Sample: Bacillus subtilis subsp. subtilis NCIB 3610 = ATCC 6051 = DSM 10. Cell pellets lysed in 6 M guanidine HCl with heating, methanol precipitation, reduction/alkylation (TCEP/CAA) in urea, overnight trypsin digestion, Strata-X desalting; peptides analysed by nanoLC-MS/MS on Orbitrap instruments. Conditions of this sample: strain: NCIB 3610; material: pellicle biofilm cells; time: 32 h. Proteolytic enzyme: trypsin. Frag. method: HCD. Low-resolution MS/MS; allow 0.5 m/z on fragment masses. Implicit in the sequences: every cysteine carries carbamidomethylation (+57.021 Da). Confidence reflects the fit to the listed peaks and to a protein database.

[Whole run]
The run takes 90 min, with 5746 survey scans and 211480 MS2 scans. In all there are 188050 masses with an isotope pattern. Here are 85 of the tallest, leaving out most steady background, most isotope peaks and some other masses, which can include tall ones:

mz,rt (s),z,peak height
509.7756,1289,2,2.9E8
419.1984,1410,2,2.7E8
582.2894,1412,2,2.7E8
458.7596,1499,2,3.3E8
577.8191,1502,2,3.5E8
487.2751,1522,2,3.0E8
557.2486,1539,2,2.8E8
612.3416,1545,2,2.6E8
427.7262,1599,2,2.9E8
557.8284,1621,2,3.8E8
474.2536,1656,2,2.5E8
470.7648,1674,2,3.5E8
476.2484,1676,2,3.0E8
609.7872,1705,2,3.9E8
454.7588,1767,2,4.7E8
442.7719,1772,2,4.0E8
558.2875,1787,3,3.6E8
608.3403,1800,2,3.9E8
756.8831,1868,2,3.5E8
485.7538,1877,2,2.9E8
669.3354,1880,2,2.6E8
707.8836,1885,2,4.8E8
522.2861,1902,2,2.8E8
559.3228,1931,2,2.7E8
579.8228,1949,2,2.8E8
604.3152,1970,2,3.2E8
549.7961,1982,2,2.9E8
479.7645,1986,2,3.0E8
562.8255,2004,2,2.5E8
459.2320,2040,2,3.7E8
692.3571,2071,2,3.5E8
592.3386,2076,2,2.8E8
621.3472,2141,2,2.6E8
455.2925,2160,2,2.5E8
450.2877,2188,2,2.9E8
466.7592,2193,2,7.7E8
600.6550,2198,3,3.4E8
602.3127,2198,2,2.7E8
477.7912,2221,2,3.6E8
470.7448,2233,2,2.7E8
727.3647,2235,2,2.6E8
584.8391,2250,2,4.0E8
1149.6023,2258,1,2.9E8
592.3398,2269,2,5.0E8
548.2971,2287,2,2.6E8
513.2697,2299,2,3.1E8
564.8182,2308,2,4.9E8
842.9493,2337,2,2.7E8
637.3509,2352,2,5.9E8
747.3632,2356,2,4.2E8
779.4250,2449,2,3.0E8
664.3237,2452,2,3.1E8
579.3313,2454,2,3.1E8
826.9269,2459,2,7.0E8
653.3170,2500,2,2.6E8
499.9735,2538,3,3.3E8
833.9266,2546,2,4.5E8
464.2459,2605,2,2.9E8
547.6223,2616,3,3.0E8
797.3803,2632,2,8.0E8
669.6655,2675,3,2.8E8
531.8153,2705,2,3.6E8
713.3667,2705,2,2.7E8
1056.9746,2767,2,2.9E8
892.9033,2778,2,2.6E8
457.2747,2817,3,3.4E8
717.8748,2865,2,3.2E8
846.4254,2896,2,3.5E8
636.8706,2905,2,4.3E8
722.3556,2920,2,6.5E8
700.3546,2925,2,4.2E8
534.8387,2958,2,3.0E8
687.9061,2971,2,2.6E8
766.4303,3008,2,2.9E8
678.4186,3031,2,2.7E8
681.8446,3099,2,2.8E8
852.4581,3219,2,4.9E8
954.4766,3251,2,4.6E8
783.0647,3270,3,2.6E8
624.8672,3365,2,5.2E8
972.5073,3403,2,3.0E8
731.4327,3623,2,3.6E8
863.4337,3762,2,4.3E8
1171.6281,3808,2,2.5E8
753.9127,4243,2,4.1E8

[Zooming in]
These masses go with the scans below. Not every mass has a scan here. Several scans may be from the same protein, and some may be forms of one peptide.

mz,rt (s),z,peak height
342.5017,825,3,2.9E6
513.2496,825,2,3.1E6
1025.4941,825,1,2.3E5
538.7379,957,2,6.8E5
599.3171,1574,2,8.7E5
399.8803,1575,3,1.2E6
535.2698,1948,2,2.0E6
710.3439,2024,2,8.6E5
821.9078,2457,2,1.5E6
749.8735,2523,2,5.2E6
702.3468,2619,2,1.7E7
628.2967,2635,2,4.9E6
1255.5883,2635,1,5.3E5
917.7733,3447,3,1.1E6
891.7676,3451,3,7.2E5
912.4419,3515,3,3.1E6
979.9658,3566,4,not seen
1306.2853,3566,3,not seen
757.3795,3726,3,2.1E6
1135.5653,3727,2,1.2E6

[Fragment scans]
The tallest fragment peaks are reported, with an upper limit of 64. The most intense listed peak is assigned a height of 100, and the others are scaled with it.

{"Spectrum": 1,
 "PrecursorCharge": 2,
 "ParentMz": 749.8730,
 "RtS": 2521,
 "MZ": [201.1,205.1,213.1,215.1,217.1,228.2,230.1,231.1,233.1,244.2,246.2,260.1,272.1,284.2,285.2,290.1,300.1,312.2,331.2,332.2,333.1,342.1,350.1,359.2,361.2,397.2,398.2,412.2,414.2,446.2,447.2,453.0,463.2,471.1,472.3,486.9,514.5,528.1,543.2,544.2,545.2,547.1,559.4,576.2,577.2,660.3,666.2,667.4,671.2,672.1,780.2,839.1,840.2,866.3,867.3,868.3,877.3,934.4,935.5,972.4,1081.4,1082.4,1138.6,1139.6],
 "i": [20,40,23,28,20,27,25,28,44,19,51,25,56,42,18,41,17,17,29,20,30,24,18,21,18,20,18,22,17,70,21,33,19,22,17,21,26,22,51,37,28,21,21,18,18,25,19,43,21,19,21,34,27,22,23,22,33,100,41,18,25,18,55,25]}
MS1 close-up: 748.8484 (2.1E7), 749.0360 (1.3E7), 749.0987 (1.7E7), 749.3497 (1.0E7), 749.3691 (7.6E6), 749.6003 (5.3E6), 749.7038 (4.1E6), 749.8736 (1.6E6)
Fragment matches:
246.2	y2 +VK
359.2	y3 +I
446.2	y4 +S
559.4	y5 +I
660.3	y6 +T
877.3	y8 +GC
934.4	y9 +G
1081.4	y10 +F
1138.6	y11 +G
233.1	b2 +MT
290.1	b3 +G
361.2	b4 +A
839.1	b9
228.2	y2-H2O
342.1	y3-NH3
215.1	b2-H2O
272.1	b3-H2O
547.1	b6-H2O
205.1	a2
447.2	y4 13C
935.5	y9 13C
1082.4	y10 13C
1139.6	y11 13C
Hits:
1. MTGAGFGGCTISIVK (prob. 99%)
Protein: Galactokinase (galK, P39574)

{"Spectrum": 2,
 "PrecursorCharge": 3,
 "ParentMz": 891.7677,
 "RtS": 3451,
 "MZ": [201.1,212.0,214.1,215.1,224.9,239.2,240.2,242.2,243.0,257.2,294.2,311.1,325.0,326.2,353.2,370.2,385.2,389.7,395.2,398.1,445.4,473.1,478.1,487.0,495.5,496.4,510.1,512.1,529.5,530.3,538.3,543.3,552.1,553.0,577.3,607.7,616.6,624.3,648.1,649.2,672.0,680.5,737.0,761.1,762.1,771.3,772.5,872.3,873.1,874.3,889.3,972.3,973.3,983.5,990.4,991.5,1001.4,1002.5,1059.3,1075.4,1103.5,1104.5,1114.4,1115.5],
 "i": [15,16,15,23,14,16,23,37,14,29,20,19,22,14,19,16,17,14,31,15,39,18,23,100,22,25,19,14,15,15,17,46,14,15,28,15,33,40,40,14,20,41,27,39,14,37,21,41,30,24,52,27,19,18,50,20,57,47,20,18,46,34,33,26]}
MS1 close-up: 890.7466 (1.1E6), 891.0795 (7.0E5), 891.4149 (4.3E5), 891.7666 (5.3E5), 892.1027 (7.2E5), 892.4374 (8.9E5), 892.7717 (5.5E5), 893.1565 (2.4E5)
Fragment matches:
294.2	y2 +FK
395.2	y3 +T
510.1	y4 +D
624.3	y5 +N
771.3	y6 +F
872.3	y7 +T
1001.4	y8 +E
1114.4	y9 +I
648.1	b5
889.3	b7 +LQ
445.4	b7++
990.4	b8 +T
1103.5	b9 +L
552.1	b9++
680.5	b11++ +QQ
737.0	b12++ +L
972.3	b8-H2O
1075.4	a9
649.2	b5 13C
973.3	b8-H2O 13C
991.5	b8 13C
1002.5	y8 13C
1104.5	b9 13C
1115.5	y9 13C
Hits:
1. CSREDLQTLQQLSIETFNDTFK (prob. 99%)
Protein: Spermidine/spermine N(1)-acetyltransferase (paiA, P21340)

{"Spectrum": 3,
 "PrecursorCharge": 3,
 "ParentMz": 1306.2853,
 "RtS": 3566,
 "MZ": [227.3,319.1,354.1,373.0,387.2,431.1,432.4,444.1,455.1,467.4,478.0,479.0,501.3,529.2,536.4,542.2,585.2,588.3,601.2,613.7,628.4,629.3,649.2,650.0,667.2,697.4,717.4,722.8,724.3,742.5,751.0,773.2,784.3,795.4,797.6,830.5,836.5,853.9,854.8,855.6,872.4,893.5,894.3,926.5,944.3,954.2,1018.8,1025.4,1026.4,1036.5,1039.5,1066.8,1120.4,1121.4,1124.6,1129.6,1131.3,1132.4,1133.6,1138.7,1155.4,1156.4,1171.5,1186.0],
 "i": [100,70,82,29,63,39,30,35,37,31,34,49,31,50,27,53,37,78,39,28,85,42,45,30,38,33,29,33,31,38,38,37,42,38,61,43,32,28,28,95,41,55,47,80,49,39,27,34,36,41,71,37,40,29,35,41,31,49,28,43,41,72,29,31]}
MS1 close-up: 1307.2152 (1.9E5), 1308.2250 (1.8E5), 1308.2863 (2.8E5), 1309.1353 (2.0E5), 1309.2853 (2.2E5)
Fragment matches:
319.1	y3 +GSR
588.3	y6 +GVI
717.4	y7 +E
1155.4	y10 +WDH
613.7	y11++ +A
1120.4	y20++
354.1	b3 +ESH
667.2	b6 +LSL
795.4	b7 +K
1025.4	b9 +DD
1066.8	b18++
1131.3	b19++ +E
536.4	b5-H2O
1171.5	b10-NH3
Hits:
1. ESHLSLKDDYEVTCPELDELVFAAWDHEGVIGSR (prob. 99%)
Protein: Galactokinase (galK, P39574)

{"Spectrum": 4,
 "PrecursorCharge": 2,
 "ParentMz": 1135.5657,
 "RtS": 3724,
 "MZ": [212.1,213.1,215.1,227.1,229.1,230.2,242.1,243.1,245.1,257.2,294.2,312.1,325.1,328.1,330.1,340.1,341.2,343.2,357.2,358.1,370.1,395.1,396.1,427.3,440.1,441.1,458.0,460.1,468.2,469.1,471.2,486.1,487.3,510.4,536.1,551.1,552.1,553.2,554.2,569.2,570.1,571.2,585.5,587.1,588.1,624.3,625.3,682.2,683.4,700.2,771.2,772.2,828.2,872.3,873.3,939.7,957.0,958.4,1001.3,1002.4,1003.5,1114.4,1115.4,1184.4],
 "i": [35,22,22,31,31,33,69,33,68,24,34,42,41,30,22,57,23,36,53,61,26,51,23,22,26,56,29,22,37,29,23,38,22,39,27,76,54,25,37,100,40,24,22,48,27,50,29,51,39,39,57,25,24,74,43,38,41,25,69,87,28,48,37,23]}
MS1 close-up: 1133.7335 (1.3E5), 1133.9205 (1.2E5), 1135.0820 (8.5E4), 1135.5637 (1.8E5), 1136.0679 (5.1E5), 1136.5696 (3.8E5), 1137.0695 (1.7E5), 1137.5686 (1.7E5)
Relative to scan 2, this peptide measures about 403.16 Da lighter. Shared peaks include that scan's y2, y3, y4, y5, y6, y7, y8 and y9. Shifted by that mass: scan 2's b5 to 245.1 (b2 here), b7 to 486.1 (b4 here), b8 to 587.1 (b5 here), b9 to 700.2 (b6 here).
Fragment matches:
294.2	y2 +FK
395.1	y3 +T
510.4	y4 +D
624.3	y5 +N
771.2	y6 +F
872.3	y7 +T
1001.3	y8 +E
1114.4	y9 +I
957.0	y16++
245.1	b2 +ED
358.1	b3 +L
486.1	b4 +Q
587.1	b5 +T
700.2	b6 +L
828.2	b7 +Q
1184.4	y10-NH3
340.1	b3-H2O
468.2	b4-H2O
569.2	b5-H2O
682.2	b6-H2O
330.1	a3
458.0	a4
570.1	b5-H2O 13C
772.2	y6 13C
873.3	y7 13C
1115.4	y9 13C
Hits:
1. EDLQTLQQLSIETFNDTFK (prob. 99%)
Protein: Spermidine/spermine N(1)-acetyltransferase (paiA, P21340)

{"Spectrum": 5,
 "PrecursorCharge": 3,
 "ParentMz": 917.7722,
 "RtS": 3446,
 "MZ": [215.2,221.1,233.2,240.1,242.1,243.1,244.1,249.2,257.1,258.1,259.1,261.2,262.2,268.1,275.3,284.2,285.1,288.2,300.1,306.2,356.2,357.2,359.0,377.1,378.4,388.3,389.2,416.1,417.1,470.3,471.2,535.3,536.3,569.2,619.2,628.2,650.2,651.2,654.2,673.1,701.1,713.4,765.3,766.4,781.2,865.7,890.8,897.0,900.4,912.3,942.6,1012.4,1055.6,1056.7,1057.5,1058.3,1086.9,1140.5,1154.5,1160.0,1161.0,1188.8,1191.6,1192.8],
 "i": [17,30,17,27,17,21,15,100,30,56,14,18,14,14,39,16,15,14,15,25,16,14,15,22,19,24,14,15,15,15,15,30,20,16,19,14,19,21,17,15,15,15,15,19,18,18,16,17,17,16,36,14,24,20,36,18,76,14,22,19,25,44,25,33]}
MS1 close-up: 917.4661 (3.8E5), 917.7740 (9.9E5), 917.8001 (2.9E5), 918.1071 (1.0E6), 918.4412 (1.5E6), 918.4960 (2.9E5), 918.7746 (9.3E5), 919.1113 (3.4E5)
Fragment matches:
275.3	y2 +QK
388.3	y3 +I
535.3	y4 +F
765.3	y6 +DD
1140.5	y9 +EFV
1057.5	y18++
249.2	b2 +M(+15.99)T
306.2	b3 +G
258.1	y2-NH3
288.2	b3-H2O
221.1	a2
Hits:
1. M(+15.99)TGAGFGGCTISIVKDEFVDDFIQK (prob. 99%)
Protein: Galactokinase (galK, P39574)

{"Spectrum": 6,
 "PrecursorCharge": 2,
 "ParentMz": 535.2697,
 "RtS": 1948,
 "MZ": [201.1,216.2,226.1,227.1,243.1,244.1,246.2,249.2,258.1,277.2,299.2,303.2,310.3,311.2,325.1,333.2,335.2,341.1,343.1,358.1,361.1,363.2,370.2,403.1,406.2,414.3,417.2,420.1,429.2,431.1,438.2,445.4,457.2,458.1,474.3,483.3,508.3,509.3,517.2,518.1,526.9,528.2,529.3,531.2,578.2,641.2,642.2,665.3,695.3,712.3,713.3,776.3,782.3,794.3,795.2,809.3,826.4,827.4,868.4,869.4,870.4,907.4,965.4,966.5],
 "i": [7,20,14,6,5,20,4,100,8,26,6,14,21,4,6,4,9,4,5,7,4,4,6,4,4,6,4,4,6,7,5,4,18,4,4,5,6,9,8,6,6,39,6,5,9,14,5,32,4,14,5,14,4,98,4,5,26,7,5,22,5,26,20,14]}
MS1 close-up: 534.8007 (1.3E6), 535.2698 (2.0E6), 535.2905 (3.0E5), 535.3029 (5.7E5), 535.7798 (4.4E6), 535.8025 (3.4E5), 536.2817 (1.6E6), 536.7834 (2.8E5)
Fragment matches:
310.3	y2 +YK
457.2	y3 +F
528.2	y4 +A
641.2	y5 +I
712.3	y6 +A
826.4	y7 +N
244.1	b2 +NE
358.1	b3 +N
429.2	b4 +A
695.3	y6-NH3
809.3	y7-NH3
226.1	b2-H2O
341.1	b3-NH3
216.2	a2
458.1	y3 13C
529.3	y4 13C
642.2	y5 13C
713.3	y6 13C
827.4	y7 13C
Hits:
1. NENAIAFYK (prob. 99%)
Protein: Spermidine/spermine N(1)-acetyltransferase (paiA, P21340)

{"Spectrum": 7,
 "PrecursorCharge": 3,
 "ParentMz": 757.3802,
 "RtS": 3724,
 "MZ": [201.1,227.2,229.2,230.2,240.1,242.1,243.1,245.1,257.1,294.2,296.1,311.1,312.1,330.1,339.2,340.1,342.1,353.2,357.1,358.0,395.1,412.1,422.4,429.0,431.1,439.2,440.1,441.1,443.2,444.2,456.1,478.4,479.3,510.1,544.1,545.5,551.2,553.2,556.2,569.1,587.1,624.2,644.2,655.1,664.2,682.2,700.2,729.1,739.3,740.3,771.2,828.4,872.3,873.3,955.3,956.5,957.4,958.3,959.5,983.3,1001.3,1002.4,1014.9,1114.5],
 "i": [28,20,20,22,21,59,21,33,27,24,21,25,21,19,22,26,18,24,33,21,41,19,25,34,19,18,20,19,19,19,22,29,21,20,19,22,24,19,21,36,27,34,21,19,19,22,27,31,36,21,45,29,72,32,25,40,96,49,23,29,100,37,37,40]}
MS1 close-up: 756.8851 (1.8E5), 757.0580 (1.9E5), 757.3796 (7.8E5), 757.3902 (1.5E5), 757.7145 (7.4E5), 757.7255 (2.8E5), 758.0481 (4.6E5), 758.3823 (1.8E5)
The same neutral mass as scan 4, in a different charge state and at about the same time. Recurring here: that scan's y3, y4, y5, y6, y7, y8, y9 and y16++.
Fragment matches:
395.1	y3 +TFK
510.1	y4 +D
624.2	y5 +N
771.2	y6 +F
872.3	y7 +T
1001.3	y8 +E
1114.5	y9 +I
957.4	y16++
245.1	b2 +ED
587.1	b5 +LQT
700.2	b6 +L
828.4	b7 +Q
956.5	b8 +Q
983.3	y8-H2O
340.1	b3-H2O
569.1	b5-H2O
682.2	b6-H2O
330.1	a3
873.3	y7 13C
1002.4	y8 13C
Hits:
1. EDLQTLQQLSIETFNDTFK (prob. 99%)
Protein: Spermidine/spermine N(1)-acetyltransferase (paiA, P21340)

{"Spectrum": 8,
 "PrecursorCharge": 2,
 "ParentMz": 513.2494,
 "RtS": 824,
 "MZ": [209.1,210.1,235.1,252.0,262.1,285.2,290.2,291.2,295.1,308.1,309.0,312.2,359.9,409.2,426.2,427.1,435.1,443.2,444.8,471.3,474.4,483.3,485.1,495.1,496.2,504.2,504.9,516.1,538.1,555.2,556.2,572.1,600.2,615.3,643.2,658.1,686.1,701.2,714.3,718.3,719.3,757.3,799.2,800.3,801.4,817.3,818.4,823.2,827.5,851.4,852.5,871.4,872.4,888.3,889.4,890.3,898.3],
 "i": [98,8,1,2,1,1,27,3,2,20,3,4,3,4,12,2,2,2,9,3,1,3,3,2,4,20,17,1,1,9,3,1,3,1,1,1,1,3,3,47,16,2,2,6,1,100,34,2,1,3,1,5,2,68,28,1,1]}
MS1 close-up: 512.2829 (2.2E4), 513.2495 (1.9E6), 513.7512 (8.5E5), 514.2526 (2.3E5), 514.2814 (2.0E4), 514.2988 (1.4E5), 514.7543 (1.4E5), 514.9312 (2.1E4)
Fragment matches:
312.2	y2 +HR
426.2	y3 +N
555.2	y4 +E
718.3	y5 +Y
359.9	y5++
817.3	y6 +V
888.3	y7 +A
444.8	y7++
209.1	b2 +HA
308.1	b3 +V
471.3	b4 +Y
600.2	b5 +E
714.3	b6 +N
851.4	b7 +H
701.2	y5-NH3
800.3	y6-NH3
871.4	y7-NH3
290.2	b3-H2O
504.2	prec-H2O++
427.1	y3 13C
556.2	y4 13C
719.3	y5 13C
801.4	y6-NH3 13C
818.4	y6 13C
852.5	b7 13C
872.4	y7-NH3 13C
889.4	y7 13C
Hits:
1. HAVYENHR (prob. 99%)
Protein: Galactokinase (galK, P39574)

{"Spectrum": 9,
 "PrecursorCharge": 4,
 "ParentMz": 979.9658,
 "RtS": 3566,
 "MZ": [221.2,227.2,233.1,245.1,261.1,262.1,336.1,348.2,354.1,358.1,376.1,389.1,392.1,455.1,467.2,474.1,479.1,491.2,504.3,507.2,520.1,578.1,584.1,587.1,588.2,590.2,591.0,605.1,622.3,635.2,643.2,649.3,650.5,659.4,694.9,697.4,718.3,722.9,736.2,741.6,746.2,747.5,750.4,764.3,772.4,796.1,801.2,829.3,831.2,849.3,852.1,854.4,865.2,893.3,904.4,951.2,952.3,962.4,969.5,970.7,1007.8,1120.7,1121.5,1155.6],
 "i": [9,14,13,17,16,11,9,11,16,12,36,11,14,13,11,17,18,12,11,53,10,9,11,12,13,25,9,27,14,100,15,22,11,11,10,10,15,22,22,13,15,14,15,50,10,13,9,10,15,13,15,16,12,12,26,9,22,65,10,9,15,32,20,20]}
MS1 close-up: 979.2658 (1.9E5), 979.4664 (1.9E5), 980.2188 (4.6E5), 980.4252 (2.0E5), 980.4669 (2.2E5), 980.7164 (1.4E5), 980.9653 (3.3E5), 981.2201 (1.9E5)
Same neutral mass as scan 3, in a different charge state and at about the same time. The peaks in common include scan 3's b3, y6, y10 and y20++.
Fragment matches:
588.2	y6
854.4	y8 +HE
969.5	y9 +D
1155.6	y10 +W
951.2	y17++
1007.8	y18++ +L
1120.7	y20++ +PE
354.1	b3 +ESH
467.2	b4 +L
659.4	b11++
245.1	y2-NH3
336.1	b3-H2O
649.3	b6-H2O or y12++
Hits:
1. ESHLSLKDDYEVTCPELDELVFAAWDHEGVIGSR (prob. 99%)
Protein: Galactokinase (galK, P39574)

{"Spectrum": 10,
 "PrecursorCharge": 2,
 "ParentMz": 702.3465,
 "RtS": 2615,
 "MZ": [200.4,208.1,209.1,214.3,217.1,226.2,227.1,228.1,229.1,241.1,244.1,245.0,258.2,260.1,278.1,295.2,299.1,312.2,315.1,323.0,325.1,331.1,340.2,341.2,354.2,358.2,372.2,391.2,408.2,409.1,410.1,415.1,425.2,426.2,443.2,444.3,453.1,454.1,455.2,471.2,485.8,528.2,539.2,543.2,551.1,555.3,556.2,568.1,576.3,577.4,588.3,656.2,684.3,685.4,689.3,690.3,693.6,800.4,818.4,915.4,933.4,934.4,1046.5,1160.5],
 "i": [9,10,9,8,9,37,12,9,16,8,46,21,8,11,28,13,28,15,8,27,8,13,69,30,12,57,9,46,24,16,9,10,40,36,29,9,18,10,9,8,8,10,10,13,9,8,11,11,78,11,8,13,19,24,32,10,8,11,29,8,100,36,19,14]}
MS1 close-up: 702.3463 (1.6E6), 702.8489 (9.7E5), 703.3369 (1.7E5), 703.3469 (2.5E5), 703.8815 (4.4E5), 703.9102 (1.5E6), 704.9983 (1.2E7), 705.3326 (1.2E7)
Fragment matches:
278.1	y2 +MK
391.2	y3 +L
576.3	y5 +GQ
689.3	y6 +I
818.4	y7 +E
933.4	y8 +D
1046.5	y9 +I
1160.5	y10 +N
244.1	b2 +EN
358.2	b3 +N
471.2	b4 +I
260.1	y2-H2O
800.4	y7-H2O
915.4	y8-H2O
340.2	b3-H2O
453.1	b4-H2O
443.2	a4
577.4	y5 13C
690.3	y6 13C
934.4	y8 13C
Hits:
1. ENNIDEIGQLMK (prob. 99%)
Protein: Galactokinase (galK, P39574)

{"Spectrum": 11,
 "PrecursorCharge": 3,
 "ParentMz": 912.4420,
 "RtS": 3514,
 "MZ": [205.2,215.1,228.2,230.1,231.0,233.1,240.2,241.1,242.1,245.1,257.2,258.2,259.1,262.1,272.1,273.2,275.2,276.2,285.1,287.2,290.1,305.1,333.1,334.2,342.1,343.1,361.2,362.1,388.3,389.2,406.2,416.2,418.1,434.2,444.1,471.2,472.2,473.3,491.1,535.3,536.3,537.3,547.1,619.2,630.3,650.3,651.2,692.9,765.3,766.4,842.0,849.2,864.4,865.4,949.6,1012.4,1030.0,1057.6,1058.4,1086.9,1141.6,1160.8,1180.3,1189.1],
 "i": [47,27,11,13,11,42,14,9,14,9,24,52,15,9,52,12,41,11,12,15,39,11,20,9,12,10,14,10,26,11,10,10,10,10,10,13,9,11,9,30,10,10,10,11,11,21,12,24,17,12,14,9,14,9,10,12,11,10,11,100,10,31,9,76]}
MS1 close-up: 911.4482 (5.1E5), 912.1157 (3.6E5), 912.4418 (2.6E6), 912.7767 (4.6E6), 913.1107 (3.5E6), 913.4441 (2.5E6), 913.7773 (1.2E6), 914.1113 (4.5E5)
Compared with scan 5, this peptide measures about 15.99 Da lighter. The peaks in common include scan 5's y2, y3, y4, y6 and y18++. Moved by the same mass: that scan's b2 to 233.1, b3 to 290.1.
Fragment matches:
275.2	y2 +QK
388.3	y3 +I
535.3	y4 +F
650.3	y5 +D
765.3	y6 +D
864.4	y7 +V
842.0	y14++
1057.6	y18++
233.1	b2 +MT
290.1	b3 +G
361.2	b4 +A
418.1	b5 +G
257.2	y2-H2O
258.2	y2-NH3
215.1	b2-H2O
272.1	b3-H2O
205.2	a2
262.1	a3
333.1	a4
536.3	y4 13C
865.4	y7 13C
Hits:
1. MTGAGFGGCTISIVKDEFVDDFIQK (prob. 99%)
Protein: Galactokinase (galK, P39574)

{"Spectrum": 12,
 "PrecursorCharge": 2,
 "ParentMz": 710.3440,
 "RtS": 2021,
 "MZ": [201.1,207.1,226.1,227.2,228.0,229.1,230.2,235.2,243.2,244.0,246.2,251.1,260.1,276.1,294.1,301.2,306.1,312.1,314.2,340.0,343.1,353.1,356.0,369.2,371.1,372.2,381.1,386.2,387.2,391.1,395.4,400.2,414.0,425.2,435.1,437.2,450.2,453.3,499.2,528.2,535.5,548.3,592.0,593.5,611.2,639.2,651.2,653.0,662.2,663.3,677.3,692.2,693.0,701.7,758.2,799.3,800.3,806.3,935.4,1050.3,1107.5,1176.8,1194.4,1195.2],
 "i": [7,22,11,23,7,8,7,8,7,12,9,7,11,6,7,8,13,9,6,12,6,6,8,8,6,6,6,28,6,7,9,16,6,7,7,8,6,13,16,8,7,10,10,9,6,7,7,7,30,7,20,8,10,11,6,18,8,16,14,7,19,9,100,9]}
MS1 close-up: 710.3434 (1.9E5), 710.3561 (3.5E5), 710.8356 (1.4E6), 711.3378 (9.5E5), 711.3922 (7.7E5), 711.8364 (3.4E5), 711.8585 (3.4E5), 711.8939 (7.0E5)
Compared with scan 10, the neutral mass is about 16.00 Da heavier. Recurring here: that scan's b2. Shifted by that mass: scan 10's y2 to 294.1, y5 to 592.0, y10 to 1176.8.
Fragment matches:
294.1	y2 +M(+15.99)K
592.0	y5 +GQL
353.1	y6++ +I
1176.8	y10
244.0	b2 +EN
276.1	y2-H2O
226.1	b2-H2O
227.2	b2-NH3
340.0	b3-H2O
453.3	b4-H2O
Hits:
1. ENNIDEIGQLM(+15.99)K (prob. 90%)
Protein: Galactokinase (galK, P39574)

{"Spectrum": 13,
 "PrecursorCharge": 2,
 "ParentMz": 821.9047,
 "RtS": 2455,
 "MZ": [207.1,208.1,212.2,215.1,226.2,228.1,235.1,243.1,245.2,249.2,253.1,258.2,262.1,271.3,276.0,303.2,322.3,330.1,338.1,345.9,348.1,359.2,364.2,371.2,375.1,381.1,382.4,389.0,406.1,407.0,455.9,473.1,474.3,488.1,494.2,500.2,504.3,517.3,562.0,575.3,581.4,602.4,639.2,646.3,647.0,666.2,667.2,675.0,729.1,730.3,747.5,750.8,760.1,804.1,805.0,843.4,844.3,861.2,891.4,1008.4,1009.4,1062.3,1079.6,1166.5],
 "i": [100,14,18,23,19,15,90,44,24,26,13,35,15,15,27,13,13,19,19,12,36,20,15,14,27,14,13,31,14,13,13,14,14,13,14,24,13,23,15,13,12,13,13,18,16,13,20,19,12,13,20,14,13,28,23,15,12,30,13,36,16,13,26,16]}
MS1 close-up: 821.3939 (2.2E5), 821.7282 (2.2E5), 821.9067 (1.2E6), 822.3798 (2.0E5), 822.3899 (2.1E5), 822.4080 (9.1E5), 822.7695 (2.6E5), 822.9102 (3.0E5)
Fragment matches:
276.0	y2 +EK
389.0	y3 +L
517.3	y4 +Q
646.3	y5 +E
747.5	y6 +T
861.2	y7 +N
1008.4	y8 +F
1079.6	y9 +A
1166.5	y10 +S
235.1	b2 +AY
348.1	b3 +L
258.2	y2-H2O
371.2	y3-H2O
500.2	y4-NH3
730.3	y6-NH3
843.4	y7-H2O
330.1	b3-H2O
207.1	a2
1009.4	y8 13C
Hits:
1. AYLESAFNTEQLEK (prob. 99%)
Protein: Spermidine/spermine N(1)-acetyltransferase (paiA, P21340)

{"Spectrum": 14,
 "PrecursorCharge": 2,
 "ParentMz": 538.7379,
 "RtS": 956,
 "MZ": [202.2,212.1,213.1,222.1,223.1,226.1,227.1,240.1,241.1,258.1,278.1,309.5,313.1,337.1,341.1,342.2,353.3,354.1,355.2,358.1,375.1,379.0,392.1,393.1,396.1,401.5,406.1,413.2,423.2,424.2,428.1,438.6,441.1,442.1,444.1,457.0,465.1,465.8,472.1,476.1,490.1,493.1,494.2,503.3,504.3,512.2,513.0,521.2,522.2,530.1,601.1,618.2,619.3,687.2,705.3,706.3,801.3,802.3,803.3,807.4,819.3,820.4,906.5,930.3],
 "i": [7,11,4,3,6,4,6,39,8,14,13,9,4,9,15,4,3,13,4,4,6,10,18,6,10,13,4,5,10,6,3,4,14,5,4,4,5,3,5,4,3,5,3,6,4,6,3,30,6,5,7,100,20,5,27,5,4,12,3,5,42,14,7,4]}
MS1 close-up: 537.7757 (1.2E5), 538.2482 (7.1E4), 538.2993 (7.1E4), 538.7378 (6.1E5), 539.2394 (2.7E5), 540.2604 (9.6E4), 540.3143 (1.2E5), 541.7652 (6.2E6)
Fragment matches:
278.1	y2 +MK
392.1	y3 +N
521.2	y4 +E
618.2	y5 +P
309.5	y5++
705.3	y6 +S
819.3	y7 +N
258.1	b2 +EQ
375.1	y3-NH3
503.3	y4-H2O
687.2	y6-H2O
801.3	y7-H2O
802.3	y7-NH3
240.1	b2-H2O
354.1	b3-H2O
441.1	b4-H2O
393.1	y3 13C
522.2	y4 13C
619.3	y5 13C
706.3	y6 13C
803.3	y7-NH3 13C
820.4	y7 13C
Hits:
1. EQNSPENMK (prob. 99%)
Protein: Spermidine/spermine N(1)-acetyltransferase (paiA, P21340)

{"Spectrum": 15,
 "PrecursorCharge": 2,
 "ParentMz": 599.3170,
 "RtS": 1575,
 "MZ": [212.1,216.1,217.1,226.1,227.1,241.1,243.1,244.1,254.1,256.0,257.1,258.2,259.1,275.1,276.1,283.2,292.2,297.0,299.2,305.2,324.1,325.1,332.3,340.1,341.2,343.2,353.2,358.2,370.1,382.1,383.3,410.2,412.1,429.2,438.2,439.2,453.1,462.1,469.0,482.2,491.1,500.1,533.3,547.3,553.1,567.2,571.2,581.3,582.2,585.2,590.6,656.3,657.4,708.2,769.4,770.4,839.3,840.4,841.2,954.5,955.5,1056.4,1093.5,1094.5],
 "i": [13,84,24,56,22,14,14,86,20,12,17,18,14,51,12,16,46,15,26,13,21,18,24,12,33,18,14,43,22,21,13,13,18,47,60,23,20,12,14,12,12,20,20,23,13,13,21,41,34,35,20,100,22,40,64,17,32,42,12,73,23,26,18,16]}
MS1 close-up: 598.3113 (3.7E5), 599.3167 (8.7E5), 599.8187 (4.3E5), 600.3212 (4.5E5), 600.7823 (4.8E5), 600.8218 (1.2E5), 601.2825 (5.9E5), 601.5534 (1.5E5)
Compared with scan 6, the neutral mass is about 128.09 Da heavier. The peaks in common include that scan's b2, b3 and b4. Shifted by that mass: that scan's y2 to 438.2 (y3 here), y3 to 585.2 (y4 here), y4 to 656.3 (y5 here), y5 to 769.4 (y6 here), y6 to 840.4 (y7 here).
Fragment matches:
275.1	y2 +KK
438.2	y3 +Y
585.2	y4 +F
656.3	y5 +A
769.4	y6 +I
840.4	y7 +A
954.5	y8 +N
244.1	b2 +NE
358.2	b3 +N
429.2	b4 +A
567.2	y4-H2O
226.1	b2-H2O
340.1	b3-H2O
412.1	b4-NH3
216.1	a2
439.2	y3 13C
657.4	y5 13C
770.4	y6 13C
841.2	y7 13C
955.5	y8 13C
Hits:
1. NENAIAFYKK (prob. 99%)
Protein: Spermidine/spermine N(1)-acetyltransferase (paiA, P21340)

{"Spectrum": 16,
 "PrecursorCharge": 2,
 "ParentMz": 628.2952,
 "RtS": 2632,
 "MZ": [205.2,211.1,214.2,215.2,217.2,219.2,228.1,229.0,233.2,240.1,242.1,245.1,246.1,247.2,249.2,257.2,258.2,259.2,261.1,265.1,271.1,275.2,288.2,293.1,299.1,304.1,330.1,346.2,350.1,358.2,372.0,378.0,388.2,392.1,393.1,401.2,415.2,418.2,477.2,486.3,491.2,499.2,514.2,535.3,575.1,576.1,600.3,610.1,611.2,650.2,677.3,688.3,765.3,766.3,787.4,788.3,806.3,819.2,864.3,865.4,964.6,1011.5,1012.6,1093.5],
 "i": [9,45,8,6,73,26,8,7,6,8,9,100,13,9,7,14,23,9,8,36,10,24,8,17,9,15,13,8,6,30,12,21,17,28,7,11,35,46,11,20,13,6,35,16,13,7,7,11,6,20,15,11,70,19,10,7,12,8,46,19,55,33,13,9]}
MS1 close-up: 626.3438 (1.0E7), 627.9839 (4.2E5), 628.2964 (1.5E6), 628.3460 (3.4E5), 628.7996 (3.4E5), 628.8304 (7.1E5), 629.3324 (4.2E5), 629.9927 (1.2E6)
Relative to scan 11, this peptide measures about 1479.73 Da lighter. Recurring here: scan 11's y2, y3, y4, y5, y6 and y7.
Fragment matches:
275.2	y2 +QK
388.2	y3 +I
535.3	y4 +F
650.2	y5 +D
765.3	y6 +D
864.3	y7 +V
1011.5	y8 +F
245.1	b2 +DE
392.1	b3 +F
491.2	b4 +V
257.2	y2-H2O
258.2	y2-NH3
228.1	b2-NH3
217.2	a2
393.1	b3 13C
766.3	y6 13C
865.4	y7 13C
1012.6	y8 13C
Hits:
1. DEFVDDFIQK (prob. 99%)
Protein: Galactokinase (galK, P39574)

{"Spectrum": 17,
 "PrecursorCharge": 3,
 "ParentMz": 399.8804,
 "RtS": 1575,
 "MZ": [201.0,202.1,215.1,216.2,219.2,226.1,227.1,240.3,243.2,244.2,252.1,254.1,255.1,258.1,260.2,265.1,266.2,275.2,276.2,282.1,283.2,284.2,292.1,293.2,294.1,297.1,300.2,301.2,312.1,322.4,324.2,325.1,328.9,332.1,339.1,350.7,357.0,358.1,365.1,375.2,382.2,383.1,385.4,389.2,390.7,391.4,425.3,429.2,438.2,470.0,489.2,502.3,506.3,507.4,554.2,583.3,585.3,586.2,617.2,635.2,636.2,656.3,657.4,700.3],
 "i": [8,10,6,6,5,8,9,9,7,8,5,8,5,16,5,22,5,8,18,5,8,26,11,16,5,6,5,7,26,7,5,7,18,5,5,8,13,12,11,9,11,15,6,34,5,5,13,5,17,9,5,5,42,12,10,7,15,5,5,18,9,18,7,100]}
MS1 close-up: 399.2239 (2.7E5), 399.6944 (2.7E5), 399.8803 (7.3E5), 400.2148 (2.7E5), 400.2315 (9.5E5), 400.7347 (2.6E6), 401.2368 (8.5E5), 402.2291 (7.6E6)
Same neutral mass as scan 15, at another charge and at about the same time. Shared peaks include scan 15's b2, b4, y2, y3, y4 and y5.
Fragment matches:
275.2	y2 +KK
438.2	y3 +Y
585.3	y4 +F
656.3	y5 +A
328.9	y5++
385.4	y6++ +I
244.2	b2 +NE
429.2	b4 +NA
258.1	y2-NH3
226.1	b2-H2O
227.1	b2-NH3
586.2	y4 13C
657.4	y5 13C
Hits:
1. NENAIAFYKK (prob. 99%)
Protein: Spermidine/spermine N(1)-acetyltransferase (paiA, P21340)

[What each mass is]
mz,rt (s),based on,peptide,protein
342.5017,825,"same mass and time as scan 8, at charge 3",HAVYENHR,galK
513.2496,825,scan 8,HAVYENHR,galK
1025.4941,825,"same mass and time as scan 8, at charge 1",HAVYENHR,galK
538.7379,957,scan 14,EQNSPENMK,paiA
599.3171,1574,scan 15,NENAIAFYKK,paiA
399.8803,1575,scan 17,NENAIAFYKK,paiA
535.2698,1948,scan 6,NENAIAFYK,paiA
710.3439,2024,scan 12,ENNIDEIGQLM(+15.99)K,galK
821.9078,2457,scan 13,AYLESAFNTEQLEK,paiA
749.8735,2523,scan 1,MTGAGFGGCTISIVK,galK
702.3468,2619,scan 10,ENNIDEIGQLMK,galK
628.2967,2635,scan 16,DEFVDDFIQK,galK
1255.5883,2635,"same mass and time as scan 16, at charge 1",DEFVDDFIQK,galK
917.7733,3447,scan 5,M(+15.99)TGAGFGGCTISIVKDEFVDDFIQK,galK
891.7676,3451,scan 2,CSREDLQTLQQLSIETFNDTFK,paiA
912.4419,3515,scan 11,MTGAGFGGCTISIVKDEFVDDFIQK,galK
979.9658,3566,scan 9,ESHLSLKDDYEVTCPELDELVFAAWDHEGVIGSR,galK
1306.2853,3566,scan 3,ESHLSLKDDYEVTCPELDELVFAAWDHEGVIGSR,galK
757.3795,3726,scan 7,EDLQTLQQLSIETFNDTFK,paiA
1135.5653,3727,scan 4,EDLQTLQQLSIETFNDTFK,paiA

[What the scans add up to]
- Scans 1, 3, 5, 8, 9, 10, 11, 12 and 16: 6 peptides of Galactokinase (galK, P39574). These scans cover residues 273-280 and 290-360 of its 390 residues.
- Scans 2, 4, 6, 7, 13, 14, 15 and 17: 6 peptides of Spermidine/spermine N(1)-acetyltransferase (paiA, P21340). These scans cover residues 8-52 and 135-144 of its 172 residues.